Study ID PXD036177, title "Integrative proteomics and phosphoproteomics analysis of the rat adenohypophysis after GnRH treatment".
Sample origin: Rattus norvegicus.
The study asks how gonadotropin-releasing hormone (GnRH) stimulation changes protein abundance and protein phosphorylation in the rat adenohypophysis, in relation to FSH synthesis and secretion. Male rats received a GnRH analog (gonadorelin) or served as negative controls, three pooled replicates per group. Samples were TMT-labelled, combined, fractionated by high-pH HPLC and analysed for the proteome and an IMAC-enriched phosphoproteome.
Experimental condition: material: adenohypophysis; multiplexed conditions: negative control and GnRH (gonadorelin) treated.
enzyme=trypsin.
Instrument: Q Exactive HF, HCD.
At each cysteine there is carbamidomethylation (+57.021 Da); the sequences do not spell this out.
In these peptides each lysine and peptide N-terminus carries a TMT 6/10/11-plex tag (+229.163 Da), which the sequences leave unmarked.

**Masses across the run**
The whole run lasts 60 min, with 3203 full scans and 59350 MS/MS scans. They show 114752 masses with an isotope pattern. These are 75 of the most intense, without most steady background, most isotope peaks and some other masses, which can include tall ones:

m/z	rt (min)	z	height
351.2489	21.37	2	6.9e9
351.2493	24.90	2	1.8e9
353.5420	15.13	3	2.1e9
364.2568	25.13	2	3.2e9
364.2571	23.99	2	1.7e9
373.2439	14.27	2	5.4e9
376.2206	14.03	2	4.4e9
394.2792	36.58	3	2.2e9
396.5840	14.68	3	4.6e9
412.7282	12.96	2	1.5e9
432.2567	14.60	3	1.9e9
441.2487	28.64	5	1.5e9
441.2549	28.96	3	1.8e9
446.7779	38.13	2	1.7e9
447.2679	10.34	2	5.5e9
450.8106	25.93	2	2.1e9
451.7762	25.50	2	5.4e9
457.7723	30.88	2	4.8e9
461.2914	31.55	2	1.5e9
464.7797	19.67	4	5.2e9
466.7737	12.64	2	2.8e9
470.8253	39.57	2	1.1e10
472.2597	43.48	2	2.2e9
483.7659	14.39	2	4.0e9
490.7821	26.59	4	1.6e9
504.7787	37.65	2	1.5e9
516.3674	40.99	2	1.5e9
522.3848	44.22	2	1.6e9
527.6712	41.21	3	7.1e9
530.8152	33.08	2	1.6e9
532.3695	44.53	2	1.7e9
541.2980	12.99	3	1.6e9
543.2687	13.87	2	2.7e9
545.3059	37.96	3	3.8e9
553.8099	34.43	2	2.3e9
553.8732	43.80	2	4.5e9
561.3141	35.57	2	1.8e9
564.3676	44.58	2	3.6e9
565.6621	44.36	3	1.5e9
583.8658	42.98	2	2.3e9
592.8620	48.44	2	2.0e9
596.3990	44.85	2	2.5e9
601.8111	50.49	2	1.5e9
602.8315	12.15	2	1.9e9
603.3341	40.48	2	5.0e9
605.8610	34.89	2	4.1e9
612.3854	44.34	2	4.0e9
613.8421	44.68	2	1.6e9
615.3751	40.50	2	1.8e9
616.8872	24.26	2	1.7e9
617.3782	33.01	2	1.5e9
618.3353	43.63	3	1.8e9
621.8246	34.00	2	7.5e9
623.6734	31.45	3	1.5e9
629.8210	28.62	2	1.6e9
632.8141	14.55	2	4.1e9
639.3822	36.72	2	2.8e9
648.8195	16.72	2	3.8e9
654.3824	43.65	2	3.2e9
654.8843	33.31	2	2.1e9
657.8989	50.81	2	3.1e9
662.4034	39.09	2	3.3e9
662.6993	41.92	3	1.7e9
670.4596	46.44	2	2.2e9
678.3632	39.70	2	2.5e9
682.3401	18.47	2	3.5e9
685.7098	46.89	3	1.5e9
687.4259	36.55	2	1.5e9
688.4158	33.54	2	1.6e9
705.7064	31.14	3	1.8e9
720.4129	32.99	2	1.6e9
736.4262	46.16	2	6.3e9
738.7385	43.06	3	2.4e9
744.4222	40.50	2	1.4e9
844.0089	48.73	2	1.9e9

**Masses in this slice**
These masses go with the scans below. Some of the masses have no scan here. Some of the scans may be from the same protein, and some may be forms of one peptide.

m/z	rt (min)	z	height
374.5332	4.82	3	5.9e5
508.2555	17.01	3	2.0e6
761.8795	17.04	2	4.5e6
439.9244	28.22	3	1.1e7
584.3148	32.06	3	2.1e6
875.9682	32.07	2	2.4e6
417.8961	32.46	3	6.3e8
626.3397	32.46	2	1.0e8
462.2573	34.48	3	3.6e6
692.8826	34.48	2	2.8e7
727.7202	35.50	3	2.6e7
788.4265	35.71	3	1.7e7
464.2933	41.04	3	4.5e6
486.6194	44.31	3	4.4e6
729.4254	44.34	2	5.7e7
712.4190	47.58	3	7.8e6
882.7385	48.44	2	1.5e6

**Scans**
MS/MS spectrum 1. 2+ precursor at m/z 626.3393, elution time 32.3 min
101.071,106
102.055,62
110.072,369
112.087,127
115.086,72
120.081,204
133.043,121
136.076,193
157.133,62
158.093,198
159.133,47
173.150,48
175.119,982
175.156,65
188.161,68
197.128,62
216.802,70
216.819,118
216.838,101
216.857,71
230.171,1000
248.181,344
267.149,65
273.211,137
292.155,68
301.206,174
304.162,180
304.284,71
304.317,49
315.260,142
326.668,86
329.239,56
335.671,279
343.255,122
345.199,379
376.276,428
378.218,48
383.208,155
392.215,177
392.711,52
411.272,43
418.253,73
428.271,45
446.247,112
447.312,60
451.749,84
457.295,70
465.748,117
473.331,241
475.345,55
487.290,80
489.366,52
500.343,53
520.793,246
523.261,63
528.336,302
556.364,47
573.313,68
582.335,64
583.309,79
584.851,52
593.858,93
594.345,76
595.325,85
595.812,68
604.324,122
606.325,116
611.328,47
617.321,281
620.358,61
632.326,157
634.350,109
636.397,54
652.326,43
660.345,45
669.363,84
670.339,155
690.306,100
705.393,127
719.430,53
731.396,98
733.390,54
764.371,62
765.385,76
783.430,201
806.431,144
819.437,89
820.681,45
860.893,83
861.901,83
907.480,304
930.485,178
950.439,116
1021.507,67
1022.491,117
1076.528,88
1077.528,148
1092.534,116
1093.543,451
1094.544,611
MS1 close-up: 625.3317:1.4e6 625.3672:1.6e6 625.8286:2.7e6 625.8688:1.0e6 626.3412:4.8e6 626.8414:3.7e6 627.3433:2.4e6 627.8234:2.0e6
Ranked matches:
1. DTHSLFFR | 0.99
Peak annotations: 110.072: imm(H), 112.087: imm(R-NH3), 120.081: imm(F), 158.093: y1-NH3, 175.119: y1, 230.171: cleaved tag, 326.668: b4-H2O 2+, 335.671: b4 2+, 345.199: b1, 383.208: b5-H2O 2+, 392.215: b5 2+, 418.253: a2, 446.247: b2, 465.748: b6 2+, 582.335: y4, 583.309: b3, 652.326: b4-H2O, 669.363: y5, 670.339: b4, 783.430: b5, 806.431: y6, 907.480: y7, 930.485: b6

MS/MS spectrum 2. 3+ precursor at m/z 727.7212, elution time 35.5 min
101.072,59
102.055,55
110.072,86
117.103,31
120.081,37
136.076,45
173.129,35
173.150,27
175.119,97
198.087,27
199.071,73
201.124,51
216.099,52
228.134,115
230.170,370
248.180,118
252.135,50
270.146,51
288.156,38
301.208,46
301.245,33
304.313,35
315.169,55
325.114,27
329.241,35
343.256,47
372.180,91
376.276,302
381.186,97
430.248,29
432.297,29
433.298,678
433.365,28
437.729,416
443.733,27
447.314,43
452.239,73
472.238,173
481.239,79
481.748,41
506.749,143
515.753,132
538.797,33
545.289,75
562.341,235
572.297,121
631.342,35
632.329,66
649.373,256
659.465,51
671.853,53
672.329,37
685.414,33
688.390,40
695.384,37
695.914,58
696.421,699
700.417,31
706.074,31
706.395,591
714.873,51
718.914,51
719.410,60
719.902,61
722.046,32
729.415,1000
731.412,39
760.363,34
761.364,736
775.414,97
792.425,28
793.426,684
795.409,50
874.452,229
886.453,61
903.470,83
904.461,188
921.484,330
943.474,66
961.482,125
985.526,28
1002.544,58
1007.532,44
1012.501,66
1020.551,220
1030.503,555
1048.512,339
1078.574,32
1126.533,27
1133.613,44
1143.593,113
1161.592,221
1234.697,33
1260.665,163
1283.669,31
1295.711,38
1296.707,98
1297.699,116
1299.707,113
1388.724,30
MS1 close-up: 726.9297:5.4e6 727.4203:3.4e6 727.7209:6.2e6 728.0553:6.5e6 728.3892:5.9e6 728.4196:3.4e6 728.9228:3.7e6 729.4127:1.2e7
Ranked matches:
1. NSNSEISSIVQSGSEGK | 0.99
Peak annotations: 101.072: imm(Q), 102.055: imm(E), 173.129: int. IS-CO, 198.087: int. QS-H2O, 201.124: int. IS, 216.099: int. QS, 228.134: int. VQ, 230.170: cleaved tag, 270.146: int. ISS-H2O, 288.156: int. ISS, 315.169: int. VQS, 376.276: y1, 433.298: y2, 452.239: y7-H2O 2+, 545.289: b3, 562.341: y3, 649.373: y4, 688.390: y5-H2O, 706.395: y5, 722.046: p-NH3 3+, 761.364: b5, 775.414: y13 2+, 793.426: y6, 874.452: b6, 903.470: y7-H2O, 904.461: y7-NH3, 921.484: y7, 943.474: b7-H2O, 961.482: b7, 1002.544: y8-H2O, 1020.551: y8, 1030.503: b8-H2O, 1048.512: b8, 1143.593: b9-H2O, 1161.592: b9, 1260.665: b10, 1388.724: b11

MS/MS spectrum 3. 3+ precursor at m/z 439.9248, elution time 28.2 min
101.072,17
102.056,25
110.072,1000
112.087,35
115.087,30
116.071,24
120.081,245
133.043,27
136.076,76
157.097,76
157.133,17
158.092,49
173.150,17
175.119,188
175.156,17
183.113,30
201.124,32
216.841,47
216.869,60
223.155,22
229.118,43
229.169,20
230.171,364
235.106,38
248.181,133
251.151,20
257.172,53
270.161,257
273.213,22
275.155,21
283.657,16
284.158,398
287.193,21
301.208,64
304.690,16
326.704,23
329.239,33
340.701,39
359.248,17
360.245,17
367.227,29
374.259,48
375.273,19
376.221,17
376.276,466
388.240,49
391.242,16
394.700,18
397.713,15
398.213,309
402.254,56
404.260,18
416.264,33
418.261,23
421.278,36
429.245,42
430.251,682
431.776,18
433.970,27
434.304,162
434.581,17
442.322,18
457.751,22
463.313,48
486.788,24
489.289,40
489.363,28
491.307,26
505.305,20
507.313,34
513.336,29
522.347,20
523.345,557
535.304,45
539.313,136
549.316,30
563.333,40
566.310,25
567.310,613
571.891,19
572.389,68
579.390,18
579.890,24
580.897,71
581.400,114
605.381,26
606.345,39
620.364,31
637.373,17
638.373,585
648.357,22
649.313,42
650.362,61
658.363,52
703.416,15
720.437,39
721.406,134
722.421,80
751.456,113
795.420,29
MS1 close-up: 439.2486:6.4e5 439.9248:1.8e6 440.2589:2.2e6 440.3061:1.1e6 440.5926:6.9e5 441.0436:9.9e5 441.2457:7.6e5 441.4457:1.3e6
Ranked matches:
1. AEHLDFK | 0.99
Peak annotations: 102.056: imm(E), 110.072: imm(H), 120.081: imm(F), 201.124: int. LD-CO, 223.155: int. HL-CO, 229.118: int. LD, 230.171: cleaved tag, 251.151: int. HL, 273.213: a1, 275.155: b3-H2O 2+, 284.158: b3 2+, 301.208: b1, 340.701: b4 2+, 359.248: y1-NH3, 367.227: y4-H2O 2+, 376.276: y1, 398.213: b5 2+, 402.254: a2, 430.251: b2, 523.345: y2, 539.313: a3, 567.310: b3, 620.364: y3-H2O, 638.373: y3, 751.456: y4, 795.420: b5

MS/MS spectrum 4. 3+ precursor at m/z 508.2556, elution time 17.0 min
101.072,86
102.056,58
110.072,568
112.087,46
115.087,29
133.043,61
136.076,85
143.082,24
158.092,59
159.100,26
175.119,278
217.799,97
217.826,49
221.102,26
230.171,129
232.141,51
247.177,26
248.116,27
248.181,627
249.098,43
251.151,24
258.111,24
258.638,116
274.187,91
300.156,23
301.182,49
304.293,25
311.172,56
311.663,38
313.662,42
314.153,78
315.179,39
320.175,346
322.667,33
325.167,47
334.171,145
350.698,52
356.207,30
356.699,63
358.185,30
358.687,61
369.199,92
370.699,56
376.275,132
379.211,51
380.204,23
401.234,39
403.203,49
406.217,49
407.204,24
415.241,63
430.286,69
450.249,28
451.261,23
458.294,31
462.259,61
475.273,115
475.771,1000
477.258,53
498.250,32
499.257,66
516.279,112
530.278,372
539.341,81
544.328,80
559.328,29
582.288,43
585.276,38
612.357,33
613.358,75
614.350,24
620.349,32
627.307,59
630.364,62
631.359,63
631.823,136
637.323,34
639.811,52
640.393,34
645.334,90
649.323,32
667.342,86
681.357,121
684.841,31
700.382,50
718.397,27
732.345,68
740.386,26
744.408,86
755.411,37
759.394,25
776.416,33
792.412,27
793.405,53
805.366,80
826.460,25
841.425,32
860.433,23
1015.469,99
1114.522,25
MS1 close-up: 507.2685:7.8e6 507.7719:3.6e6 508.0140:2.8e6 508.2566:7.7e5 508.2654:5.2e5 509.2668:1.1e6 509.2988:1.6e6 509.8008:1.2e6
Ranked matches:
1. SINSSCEINNR | 0.90
Peak annotations: 102.056: imm(E), 112.087: imm(R-NH3), 133.043: imm(C(cam)), 158.092: y1-NH3, 175.119: y1, 230.171: cleaved tag, 403.203: y3, 430.286: b2, 499.257: y4-NH3, 516.279: y4, 544.328: b3, 613.358: b4-H2O, 631.359: b4, 645.334: y5, 700.382: b5-H2O, 718.397: b5, 805.366: y6

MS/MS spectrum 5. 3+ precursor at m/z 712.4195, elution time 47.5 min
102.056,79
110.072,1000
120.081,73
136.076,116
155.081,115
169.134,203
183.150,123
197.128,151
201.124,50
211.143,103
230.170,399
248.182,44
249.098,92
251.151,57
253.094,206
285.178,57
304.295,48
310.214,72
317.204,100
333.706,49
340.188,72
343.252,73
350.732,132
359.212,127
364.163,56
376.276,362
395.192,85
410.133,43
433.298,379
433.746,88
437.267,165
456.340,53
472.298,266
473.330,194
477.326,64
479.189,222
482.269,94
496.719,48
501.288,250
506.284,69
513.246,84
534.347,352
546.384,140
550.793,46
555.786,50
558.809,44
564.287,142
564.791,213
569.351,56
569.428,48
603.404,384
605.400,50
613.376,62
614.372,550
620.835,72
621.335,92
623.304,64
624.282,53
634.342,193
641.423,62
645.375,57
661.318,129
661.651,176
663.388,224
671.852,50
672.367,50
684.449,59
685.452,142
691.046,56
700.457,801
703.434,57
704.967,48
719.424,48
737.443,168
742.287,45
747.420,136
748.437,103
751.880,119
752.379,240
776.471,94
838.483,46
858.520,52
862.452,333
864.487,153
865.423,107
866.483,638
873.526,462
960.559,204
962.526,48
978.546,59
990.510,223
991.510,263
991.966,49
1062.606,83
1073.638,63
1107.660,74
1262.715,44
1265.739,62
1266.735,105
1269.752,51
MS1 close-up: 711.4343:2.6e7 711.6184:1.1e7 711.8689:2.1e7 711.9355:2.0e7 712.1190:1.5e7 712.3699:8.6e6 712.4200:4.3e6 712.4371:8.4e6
Ranked matches:
1. ELPPAEPVLSPLEGTK | 0.99
Peak annotations: 102.056: imm(E), 230.170: cleaved tag, 310.214: int. PVL, 340.188: int. PLE, 359.212: b1, 376.276: y1, 395.192: int. PPAE, 437.267: y6 2+, 472.298: b2, 477.326: y2, 534.347: y3, 569.351: b3, 645.375: y4-H2O, 663.388: y4, 719.424: b5-H2O, 737.443: b5, 776.471: y5, 838.483: a6, 866.483: b6, 873.526: y6, 960.559: y7, 1062.606: b8, 1073.638: y8, 1262.715: b10, 1269.752: y10

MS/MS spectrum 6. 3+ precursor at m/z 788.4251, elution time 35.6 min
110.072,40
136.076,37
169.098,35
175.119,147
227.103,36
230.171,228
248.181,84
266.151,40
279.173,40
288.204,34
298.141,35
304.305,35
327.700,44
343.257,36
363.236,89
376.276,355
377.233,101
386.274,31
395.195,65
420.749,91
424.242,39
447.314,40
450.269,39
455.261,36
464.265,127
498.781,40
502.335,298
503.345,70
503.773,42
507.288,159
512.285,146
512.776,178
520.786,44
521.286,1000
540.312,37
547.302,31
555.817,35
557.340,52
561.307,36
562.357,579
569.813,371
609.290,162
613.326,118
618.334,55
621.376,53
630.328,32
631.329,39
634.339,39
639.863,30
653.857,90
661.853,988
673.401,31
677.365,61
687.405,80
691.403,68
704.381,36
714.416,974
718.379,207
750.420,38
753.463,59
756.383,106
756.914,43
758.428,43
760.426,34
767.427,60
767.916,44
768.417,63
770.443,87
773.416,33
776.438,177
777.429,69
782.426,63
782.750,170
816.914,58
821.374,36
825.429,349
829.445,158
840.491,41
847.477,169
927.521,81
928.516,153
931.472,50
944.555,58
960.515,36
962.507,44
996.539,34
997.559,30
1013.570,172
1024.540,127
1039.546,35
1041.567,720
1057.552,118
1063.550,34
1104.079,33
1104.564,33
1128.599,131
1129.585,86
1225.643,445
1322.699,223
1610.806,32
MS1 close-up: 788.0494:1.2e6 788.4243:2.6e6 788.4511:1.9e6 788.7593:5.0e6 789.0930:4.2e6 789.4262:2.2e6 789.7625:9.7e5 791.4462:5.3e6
Ranked matches:
1. RGNPVSSNPPAEVDPDTILR | 0.99
Peak annotations: 169.098: int. PA, 175.119: y1, 230.171: cleaved tag, 266.151: int. PPA, 279.173: b3 2+, 288.204: y2, 298.141: int. PAE, 327.700: b4 2+, 377.233: b5 2+, 386.274: b1, 395.195: int. PPAE, 420.749: b6 2+, 455.261: b7-H2O 2+, 464.265: b7 2+, 502.335: y4, 512.285: b8-H2O 2+, 512.776: b8-NH3 2+, 521.286: b8 2+, 540.312: b3-NH3, 557.340: b3, 569.813: b9 2+, 609.290: int. PPAEVD, 613.326: y11 2+, 618.334: b10 2+, 653.857: b11 2+, 661.853: y12 2+, 714.416: y6, 718.379: b12 2+, 753.463: b5, 767.916: b13 2+, 768.417: b13 2+ M+1, 782.426: p-H2O 3+, 782.750: p-NH3 3+, 816.914: b14-NH3 2+, 825.429: b14 2+, 829.445: y7, 840.491: b6, 927.521: b7, 928.516: y8, 931.472: b16 2+, 1013.570: a8, 1024.540: b8-NH3, 1039.546: y9-H2O, 1041.567: b8, 1057.552: y9, 1128.599: y10, 1225.643: y11, 1322.699: y12, 1610.806: y15

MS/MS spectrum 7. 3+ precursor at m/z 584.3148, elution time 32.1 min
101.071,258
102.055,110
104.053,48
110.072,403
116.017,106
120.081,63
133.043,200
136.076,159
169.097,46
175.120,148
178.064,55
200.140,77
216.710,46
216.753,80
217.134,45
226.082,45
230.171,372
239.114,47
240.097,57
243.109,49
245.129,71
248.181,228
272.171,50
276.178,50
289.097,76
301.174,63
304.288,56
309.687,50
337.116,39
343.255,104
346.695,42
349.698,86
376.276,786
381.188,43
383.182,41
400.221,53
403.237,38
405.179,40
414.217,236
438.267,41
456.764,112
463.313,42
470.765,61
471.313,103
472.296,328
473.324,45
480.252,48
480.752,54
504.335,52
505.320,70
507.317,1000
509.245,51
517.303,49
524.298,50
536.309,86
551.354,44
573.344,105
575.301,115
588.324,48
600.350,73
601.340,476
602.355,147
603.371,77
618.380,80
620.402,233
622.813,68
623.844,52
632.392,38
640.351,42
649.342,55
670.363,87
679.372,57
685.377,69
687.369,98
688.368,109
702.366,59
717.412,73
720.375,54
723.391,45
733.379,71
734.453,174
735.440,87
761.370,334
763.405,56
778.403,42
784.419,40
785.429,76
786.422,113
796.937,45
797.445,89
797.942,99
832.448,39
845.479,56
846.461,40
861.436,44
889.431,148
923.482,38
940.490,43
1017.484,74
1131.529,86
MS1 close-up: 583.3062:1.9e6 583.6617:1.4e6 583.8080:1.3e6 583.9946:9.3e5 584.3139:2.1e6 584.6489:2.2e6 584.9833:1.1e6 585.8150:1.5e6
Ranked matches:
1. IEECQQNIMK | 0.99
Peak annotations: 101.071: imm(Q), 102.055: imm(E), 104.053: imm(M), 133.043: imm(C(cam)), 230.171: cleaved tag, 343.255: b1, 376.276: y1, 472.296: b2, 507.317: y2, 573.344: a3, 601.340: b3, 603.371: y3-NH3, 620.402: y3, 717.412: y4-NH3, 733.379: a4, 734.453: y4, 761.370: b4, 845.479: y5-NH3, 861.436: a5, 889.431: b5, 1017.484: b6, 1131.529: b7

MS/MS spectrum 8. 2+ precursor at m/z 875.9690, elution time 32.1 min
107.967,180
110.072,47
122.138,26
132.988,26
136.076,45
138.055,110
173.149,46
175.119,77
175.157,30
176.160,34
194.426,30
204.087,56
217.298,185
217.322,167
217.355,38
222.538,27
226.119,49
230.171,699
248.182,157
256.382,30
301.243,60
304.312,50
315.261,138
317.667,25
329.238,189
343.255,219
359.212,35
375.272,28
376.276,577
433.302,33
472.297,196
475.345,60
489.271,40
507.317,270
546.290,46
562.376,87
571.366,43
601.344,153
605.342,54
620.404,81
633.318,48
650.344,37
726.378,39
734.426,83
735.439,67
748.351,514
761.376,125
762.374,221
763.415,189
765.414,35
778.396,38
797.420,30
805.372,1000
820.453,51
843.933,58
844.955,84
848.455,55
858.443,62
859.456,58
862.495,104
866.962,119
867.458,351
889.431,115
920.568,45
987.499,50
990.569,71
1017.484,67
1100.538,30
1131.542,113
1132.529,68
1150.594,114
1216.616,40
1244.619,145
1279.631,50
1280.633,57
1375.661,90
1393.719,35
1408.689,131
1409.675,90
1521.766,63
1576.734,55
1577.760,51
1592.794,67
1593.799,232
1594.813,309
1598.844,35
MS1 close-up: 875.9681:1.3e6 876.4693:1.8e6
Same neutral mass as scan 7, at another charge and at about the same time. Recurring here: that scan's b3, b4, b5, b6, b7, y1, y2 and y3.
Ranked matches:
1. IEECQQNIMK | 0.99
Peak annotations: 230.171: cleaved tag, 315.261: a1, 343.255: b1, 376.276: y1, 472.297: b2, 507.317: y2, 601.344: b3, 620.404: y3, 761.376: b4, 862.495: y5, 866.962: p-H2O 2+, 867.458: p-NH3 2+, 889.431: b5, 990.569: y6, 1017.484: b6, 1131.542: b7, 1150.594: y7, 1216.616: a8, 1244.619: b8, 1279.631: y8, 1280.633: y8 M+1, 1375.661: b9, 1408.689: y9

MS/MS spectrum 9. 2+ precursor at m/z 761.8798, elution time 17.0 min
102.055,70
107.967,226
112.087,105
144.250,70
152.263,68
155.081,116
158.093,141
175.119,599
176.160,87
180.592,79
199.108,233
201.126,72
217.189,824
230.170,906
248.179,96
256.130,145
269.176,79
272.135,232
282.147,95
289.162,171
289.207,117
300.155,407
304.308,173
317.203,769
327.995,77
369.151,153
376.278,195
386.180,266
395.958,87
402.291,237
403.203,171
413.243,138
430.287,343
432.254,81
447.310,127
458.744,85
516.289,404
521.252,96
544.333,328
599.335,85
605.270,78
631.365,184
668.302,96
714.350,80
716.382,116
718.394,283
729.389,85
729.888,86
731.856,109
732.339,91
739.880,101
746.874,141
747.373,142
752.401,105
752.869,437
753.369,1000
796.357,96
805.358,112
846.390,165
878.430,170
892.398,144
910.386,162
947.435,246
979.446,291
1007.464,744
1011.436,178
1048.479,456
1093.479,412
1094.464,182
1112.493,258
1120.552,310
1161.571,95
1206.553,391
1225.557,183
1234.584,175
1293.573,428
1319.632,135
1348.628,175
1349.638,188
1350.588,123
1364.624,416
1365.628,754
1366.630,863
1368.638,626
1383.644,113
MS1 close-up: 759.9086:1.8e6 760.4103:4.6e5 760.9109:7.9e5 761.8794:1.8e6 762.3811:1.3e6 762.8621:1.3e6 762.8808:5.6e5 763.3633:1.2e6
The same neutral mass as scan 4, at another charge and at about the same time. Shared peaks include scan 4's b2, b3, b4, b5, y1, y3, y4 and y6.
Ranked matches:
1. SINSSCEINNR | 0.99
Peak annotations: 102.055: imm(E), 112.087: imm(R-NH3), 158.093: y1-NH3, 175.119: y1, 230.170: cleaved tag, 272.135: y2-NH3, 289.162: y2, 289.207: a1, 317.203: b1, 386.180: y3-NH3, 402.291: a2, 403.203: y3, 430.287: b2, 516.289: y4, 544.333: b3, 631.365: b4, 718.394: b5, 752.869: p-H2O 2+, 753.369: p-NH3 2+, 805.358: y6, 878.430: b6, 892.398: y7, 1007.464: b7, 1093.479: y9, 1120.552: b8, 1206.553: y10, 1234.584: b9, 1348.628: b10, 1349.638: b10 M+1

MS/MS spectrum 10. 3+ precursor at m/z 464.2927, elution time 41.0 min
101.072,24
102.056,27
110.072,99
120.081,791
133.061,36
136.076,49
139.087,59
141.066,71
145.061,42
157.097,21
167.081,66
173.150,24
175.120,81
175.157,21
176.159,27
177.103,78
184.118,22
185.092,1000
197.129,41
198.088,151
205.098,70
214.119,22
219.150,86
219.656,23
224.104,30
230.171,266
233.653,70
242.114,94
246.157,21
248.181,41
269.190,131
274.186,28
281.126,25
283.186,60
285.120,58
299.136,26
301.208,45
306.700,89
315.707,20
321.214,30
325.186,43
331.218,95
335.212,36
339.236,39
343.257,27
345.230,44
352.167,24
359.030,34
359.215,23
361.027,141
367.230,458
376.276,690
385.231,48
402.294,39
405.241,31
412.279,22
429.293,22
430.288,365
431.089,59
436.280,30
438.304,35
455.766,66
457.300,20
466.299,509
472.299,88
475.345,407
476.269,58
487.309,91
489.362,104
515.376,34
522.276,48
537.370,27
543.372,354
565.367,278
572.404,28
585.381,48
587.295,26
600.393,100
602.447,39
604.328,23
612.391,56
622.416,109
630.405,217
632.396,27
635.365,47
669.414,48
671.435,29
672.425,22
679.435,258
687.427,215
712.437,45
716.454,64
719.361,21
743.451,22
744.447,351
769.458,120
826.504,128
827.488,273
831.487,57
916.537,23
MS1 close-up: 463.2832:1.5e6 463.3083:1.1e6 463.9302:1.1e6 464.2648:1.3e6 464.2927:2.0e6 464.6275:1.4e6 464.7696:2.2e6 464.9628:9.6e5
Ranked matches:
1. HVVFGFVK | 0.99
Peak annotations: 110.072: imm(H), 120.081: imm(F), 184.118: b1 2+, 230.171: cleaved tag, 233.653: b2 2+, 283.186: b3 2+, 339.236: a1, 352.167: int. FGF, 367.230: b1, 376.276: y1, 385.231: b5 2+, 405.241: y5-NH3 2+, 438.304: a2, 466.299: b2, 475.345: y2, 537.370: a3, 565.367: b3, 622.416: y3, 679.435: y4, 712.437: b4, 769.458: b5, 826.504: y5
Probably mixed in: LSGLADQMVAR [z=3] - 175.120: y1, 246.157: y2, 430.288: b2, 476.269: y4, 487.309: b3, 600.393: b4, 604.328: y5, 671.435: b5

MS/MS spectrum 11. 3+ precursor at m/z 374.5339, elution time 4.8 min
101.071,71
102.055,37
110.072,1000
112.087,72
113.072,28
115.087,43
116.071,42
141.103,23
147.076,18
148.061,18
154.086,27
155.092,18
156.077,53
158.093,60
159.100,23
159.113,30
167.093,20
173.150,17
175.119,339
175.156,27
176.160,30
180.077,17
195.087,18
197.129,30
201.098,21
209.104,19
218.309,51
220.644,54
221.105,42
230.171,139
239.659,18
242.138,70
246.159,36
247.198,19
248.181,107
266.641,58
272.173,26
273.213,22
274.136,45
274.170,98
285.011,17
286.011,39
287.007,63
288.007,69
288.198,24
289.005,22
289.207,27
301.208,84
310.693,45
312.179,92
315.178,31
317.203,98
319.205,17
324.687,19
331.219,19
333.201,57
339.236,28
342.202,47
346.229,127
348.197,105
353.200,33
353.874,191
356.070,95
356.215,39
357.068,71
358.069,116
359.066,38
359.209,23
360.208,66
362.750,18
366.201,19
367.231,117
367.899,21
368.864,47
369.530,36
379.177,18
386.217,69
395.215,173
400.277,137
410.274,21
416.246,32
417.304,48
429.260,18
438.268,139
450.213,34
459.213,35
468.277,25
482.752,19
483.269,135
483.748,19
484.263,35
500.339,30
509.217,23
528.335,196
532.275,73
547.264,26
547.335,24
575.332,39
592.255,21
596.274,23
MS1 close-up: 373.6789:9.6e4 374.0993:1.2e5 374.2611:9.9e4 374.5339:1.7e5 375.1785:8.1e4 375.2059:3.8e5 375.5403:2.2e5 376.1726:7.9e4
Ranked matches:
1. HAHPAGM(+15.99)R | 0.98
Peak annotations: 110.072: imm(H), 112.087: imm(R-NH3), 158.093: y1-NH3, 175.119: y1, 230.171: cleaved tag, 242.138: y5-CH4SO 2+, 274.136: y5 2+, 315.178: y3-CH4SO, 339.236: a1, 353.200: p-CH4SO 3+, 367.231: b1, 368.864: p-NH3 3+, 379.177: y3, 386.217: y4-CH4SO, 410.274: a2, 438.268: b2, 450.213: y4, 483.269: y5-CH4SO, 547.264: y5, 547.335: a3, 575.332: b3

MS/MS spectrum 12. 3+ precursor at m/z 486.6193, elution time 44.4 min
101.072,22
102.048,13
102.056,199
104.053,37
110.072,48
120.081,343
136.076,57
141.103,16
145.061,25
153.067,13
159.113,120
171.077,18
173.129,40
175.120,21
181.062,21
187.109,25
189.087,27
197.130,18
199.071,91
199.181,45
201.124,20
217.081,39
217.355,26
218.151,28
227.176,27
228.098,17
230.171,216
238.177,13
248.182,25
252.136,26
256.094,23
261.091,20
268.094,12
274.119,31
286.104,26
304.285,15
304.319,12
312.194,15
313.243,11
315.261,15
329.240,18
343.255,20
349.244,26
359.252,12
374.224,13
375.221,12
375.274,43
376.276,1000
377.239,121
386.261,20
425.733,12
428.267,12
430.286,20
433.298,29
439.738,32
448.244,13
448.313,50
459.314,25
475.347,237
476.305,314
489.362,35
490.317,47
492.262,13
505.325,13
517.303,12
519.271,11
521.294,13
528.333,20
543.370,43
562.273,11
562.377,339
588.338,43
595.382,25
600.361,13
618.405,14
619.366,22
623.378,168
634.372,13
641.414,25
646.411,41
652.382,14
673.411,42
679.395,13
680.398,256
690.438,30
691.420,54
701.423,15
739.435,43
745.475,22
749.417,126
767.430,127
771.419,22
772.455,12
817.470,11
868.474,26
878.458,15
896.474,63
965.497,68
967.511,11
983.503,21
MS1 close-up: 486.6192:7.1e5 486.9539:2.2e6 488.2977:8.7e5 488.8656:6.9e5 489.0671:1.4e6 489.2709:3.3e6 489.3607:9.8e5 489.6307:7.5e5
Ranked matches:
1. FVFGSESVK | 0.99
Peak annotations: 102.056: imm(E), 120.081: imm(F), 145.061: int. GS, 159.113: int. SV-CO, 187.109: int. SV, 189.087: int. SE-CO, 199.071: int. SE-H2O, 217.081: int. SE, 230.171: cleaved tag, 238.177: y2 2+, 349.244: a1, 359.252: y1-NH3, 376.276: y1, 377.239: b1, 448.313: a2, 475.347: y2, 476.305: b2, 562.377: y3, 595.382: a3, 623.378: b3, 673.411: y4-H2O, 680.398: b4, 691.420: y4, 739.435: a5, 749.417: b5-H2O, 767.430: b5, 817.470: y6-H2O, 868.474: a6, 878.458: b6-H2O, 896.474: b6, 965.497: b7-H2O, 983.503: b7

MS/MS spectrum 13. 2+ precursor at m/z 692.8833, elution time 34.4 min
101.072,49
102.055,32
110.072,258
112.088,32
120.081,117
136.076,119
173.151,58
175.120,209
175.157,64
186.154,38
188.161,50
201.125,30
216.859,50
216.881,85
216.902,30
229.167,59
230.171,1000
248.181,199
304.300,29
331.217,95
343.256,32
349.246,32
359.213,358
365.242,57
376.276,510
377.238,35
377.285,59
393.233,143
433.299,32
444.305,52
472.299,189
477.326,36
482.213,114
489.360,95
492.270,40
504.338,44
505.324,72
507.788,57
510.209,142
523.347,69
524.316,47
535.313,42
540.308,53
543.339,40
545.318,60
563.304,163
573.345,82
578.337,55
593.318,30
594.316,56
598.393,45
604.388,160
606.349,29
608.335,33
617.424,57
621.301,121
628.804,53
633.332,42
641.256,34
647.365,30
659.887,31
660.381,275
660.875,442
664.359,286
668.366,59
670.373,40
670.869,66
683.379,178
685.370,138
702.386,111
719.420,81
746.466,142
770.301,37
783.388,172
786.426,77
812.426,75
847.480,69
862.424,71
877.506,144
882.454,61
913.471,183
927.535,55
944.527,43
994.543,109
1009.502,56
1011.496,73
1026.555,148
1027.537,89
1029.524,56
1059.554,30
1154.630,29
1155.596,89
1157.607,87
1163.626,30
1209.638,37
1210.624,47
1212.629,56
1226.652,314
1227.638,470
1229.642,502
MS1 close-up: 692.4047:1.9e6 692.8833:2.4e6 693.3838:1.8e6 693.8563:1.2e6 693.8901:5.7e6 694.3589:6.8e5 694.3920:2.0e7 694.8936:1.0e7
Ranked matches:
1. EITECFK | 0.99
Peak annotations: 102.055: imm(E), 120.081: imm(F), 230.171: cleaved tag, 331.217: a1, 359.213: b1, 376.276: y1, 444.305: a2, 472.299: b2, 523.347: y2, 573.345: b3, 683.379: y3, 702.386: b4, 812.426: y4, 862.424: b5, 913.471: y5, 1009.502: b6, 1026.555: y6

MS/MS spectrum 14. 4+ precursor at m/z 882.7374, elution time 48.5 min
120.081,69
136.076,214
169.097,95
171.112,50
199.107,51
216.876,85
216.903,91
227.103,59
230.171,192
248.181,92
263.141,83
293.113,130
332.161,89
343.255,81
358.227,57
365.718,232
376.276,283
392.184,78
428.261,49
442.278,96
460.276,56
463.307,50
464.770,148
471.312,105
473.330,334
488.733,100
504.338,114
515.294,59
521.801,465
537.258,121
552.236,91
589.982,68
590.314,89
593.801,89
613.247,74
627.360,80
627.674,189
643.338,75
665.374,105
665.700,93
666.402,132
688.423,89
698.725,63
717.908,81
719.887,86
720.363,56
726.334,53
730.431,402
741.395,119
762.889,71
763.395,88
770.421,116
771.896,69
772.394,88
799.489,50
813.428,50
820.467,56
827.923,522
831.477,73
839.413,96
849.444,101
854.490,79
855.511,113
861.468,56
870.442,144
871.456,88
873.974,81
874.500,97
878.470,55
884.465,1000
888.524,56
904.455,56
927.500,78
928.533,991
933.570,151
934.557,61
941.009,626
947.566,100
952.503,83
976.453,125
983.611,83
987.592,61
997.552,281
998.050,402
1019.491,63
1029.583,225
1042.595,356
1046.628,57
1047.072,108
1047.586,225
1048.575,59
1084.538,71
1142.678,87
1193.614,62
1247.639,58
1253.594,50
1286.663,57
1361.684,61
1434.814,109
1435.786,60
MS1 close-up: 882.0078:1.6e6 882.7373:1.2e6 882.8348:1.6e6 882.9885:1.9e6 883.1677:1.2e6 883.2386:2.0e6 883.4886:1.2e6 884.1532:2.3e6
Ranked matches:
1. NKPEDPPSDTDILIVYELTPTPEQK isolated at M+1 | 0.99
Peak annotations: 136.076: imm(Y), 171.112: int. TP-CO, 199.107: int. TP, 227.103: int. PE, 230.171: cleaved tag, 263.141: int. VY, 293.113: int. YE, 365.718: y4 2+, 376.276: y1, 392.184: int. VYE, 464.770: y6 2+, 504.338: y2, 515.294: y7 2+, 521.801: b5 2+, 613.247: int. PPSDTD, 627.360: y9-H2O 2+, 719.887: b9 2+, 730.431: y4, 827.923: b11 2+, 831.477: y5, 884.465: b12 2+, 928.533: y6, 941.009: b13 2+, 997.552: b14 2+, 998.050: b14 2+ M+1, 1029.583: y7, 1042.595: b5, 1047.072: b15 2+, 1142.678: y8

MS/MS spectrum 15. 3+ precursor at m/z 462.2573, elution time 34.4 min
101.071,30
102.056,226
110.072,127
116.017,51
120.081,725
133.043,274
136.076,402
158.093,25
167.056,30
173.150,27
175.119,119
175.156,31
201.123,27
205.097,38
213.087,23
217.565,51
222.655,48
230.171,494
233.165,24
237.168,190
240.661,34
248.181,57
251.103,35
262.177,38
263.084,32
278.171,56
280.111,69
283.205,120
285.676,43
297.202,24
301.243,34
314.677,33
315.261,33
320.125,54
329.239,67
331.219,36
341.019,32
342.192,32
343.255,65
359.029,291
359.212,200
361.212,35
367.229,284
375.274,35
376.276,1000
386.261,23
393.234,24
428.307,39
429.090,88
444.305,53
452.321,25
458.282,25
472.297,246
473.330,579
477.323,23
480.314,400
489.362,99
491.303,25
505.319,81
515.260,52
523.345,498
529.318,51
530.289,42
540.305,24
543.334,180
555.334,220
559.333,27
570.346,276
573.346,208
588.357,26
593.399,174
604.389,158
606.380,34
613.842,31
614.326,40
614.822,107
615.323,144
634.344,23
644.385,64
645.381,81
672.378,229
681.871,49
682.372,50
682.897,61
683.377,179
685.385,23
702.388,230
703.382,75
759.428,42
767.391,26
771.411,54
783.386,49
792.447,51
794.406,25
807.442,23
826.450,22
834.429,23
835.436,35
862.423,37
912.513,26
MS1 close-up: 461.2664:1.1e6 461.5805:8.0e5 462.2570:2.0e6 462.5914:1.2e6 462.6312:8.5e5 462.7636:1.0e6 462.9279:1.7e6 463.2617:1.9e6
Same neutral mass as scan 13, in a different charge state and at about the same time. Shared peaks include scan 13's b1, b2, b3, b4, b5, y1, y2 and y3.
Ranked matches:
1. EITECFK | 0.99
Peak annotations: 102.056: imm(E), 120.081: imm(F), 133.043: imm(C(cam)), 230.171: cleaved tag, 262.177: y2 2+, 331.219: a1, 342.192: y3 2+, 359.212: b1, 376.276: y1, 444.305: a2, 472.297: b2, 523.345: y2, 555.334: b3-H2O, 573.346: b3, 683.377: y3, 702.388: b4, 794.406: y4-H2O, 834.429: a5, 862.423: b5
Probably mixed in: HLIFGDPK [z=3] - 473.330: y2, 480.314: b2, 588.357: y3, 593.399: b3, 645.381: y4, 792.447: y5, 912.513: b6

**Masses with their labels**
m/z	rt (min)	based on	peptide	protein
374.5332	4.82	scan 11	HAHPAGM(+15.99)R	Poldip3
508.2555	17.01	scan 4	SINSSCEINNR	Pcm1
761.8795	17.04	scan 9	SINSSCEINNR	Pcm1
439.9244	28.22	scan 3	AEHLDFK	Ranbp2
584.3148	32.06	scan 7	IEECQQNIMK	Ranbp2
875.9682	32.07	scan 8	IEECQQNIMK	Ranbp2
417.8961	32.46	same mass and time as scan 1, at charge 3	DTHSLFFR	Ddost
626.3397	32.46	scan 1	DTHSLFFR	Ddost
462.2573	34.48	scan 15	EITECFK	Ranbp2
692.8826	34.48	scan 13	EITECFK	Ranbp2
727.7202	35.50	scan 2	NSNSEISSIVQSGSEGK	Ranbp2
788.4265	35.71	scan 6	RGNPVSSNPPAEVDPDTILR	Poldip3
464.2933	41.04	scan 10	HVVFGFVK	Ranbp2
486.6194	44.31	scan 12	FVFGSESVK	Ranbp2
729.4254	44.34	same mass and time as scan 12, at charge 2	FVFGSESVK	Ranbp2
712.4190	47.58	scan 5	ELPPAEPVLSPLEGTK	Poldip3
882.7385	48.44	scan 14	NKPEDPPSDTDILIVYELTPTPEQK isolated at M+1	Ranbp2

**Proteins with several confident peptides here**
- Scans 2, 3, 7, 8, 10, 12, 13, 14 and 15: 7 peptides of E3 SUMO-protein ligase RanBP2 (Ranbp2, A0A8I5YC36). These scans cover residues 2390-2398, 2431-2447, 2519-2543, 2918-2924, 2927-2936 and 3069-3083 of its 3114 residues.
- Scans 5, 6 and 11: 3 peptides of Polymerase delta-interacting protein 3 (Poldip3, A6HT84). These scans cover residues 161-168, 266-281 and 380-399 of its 420 residues.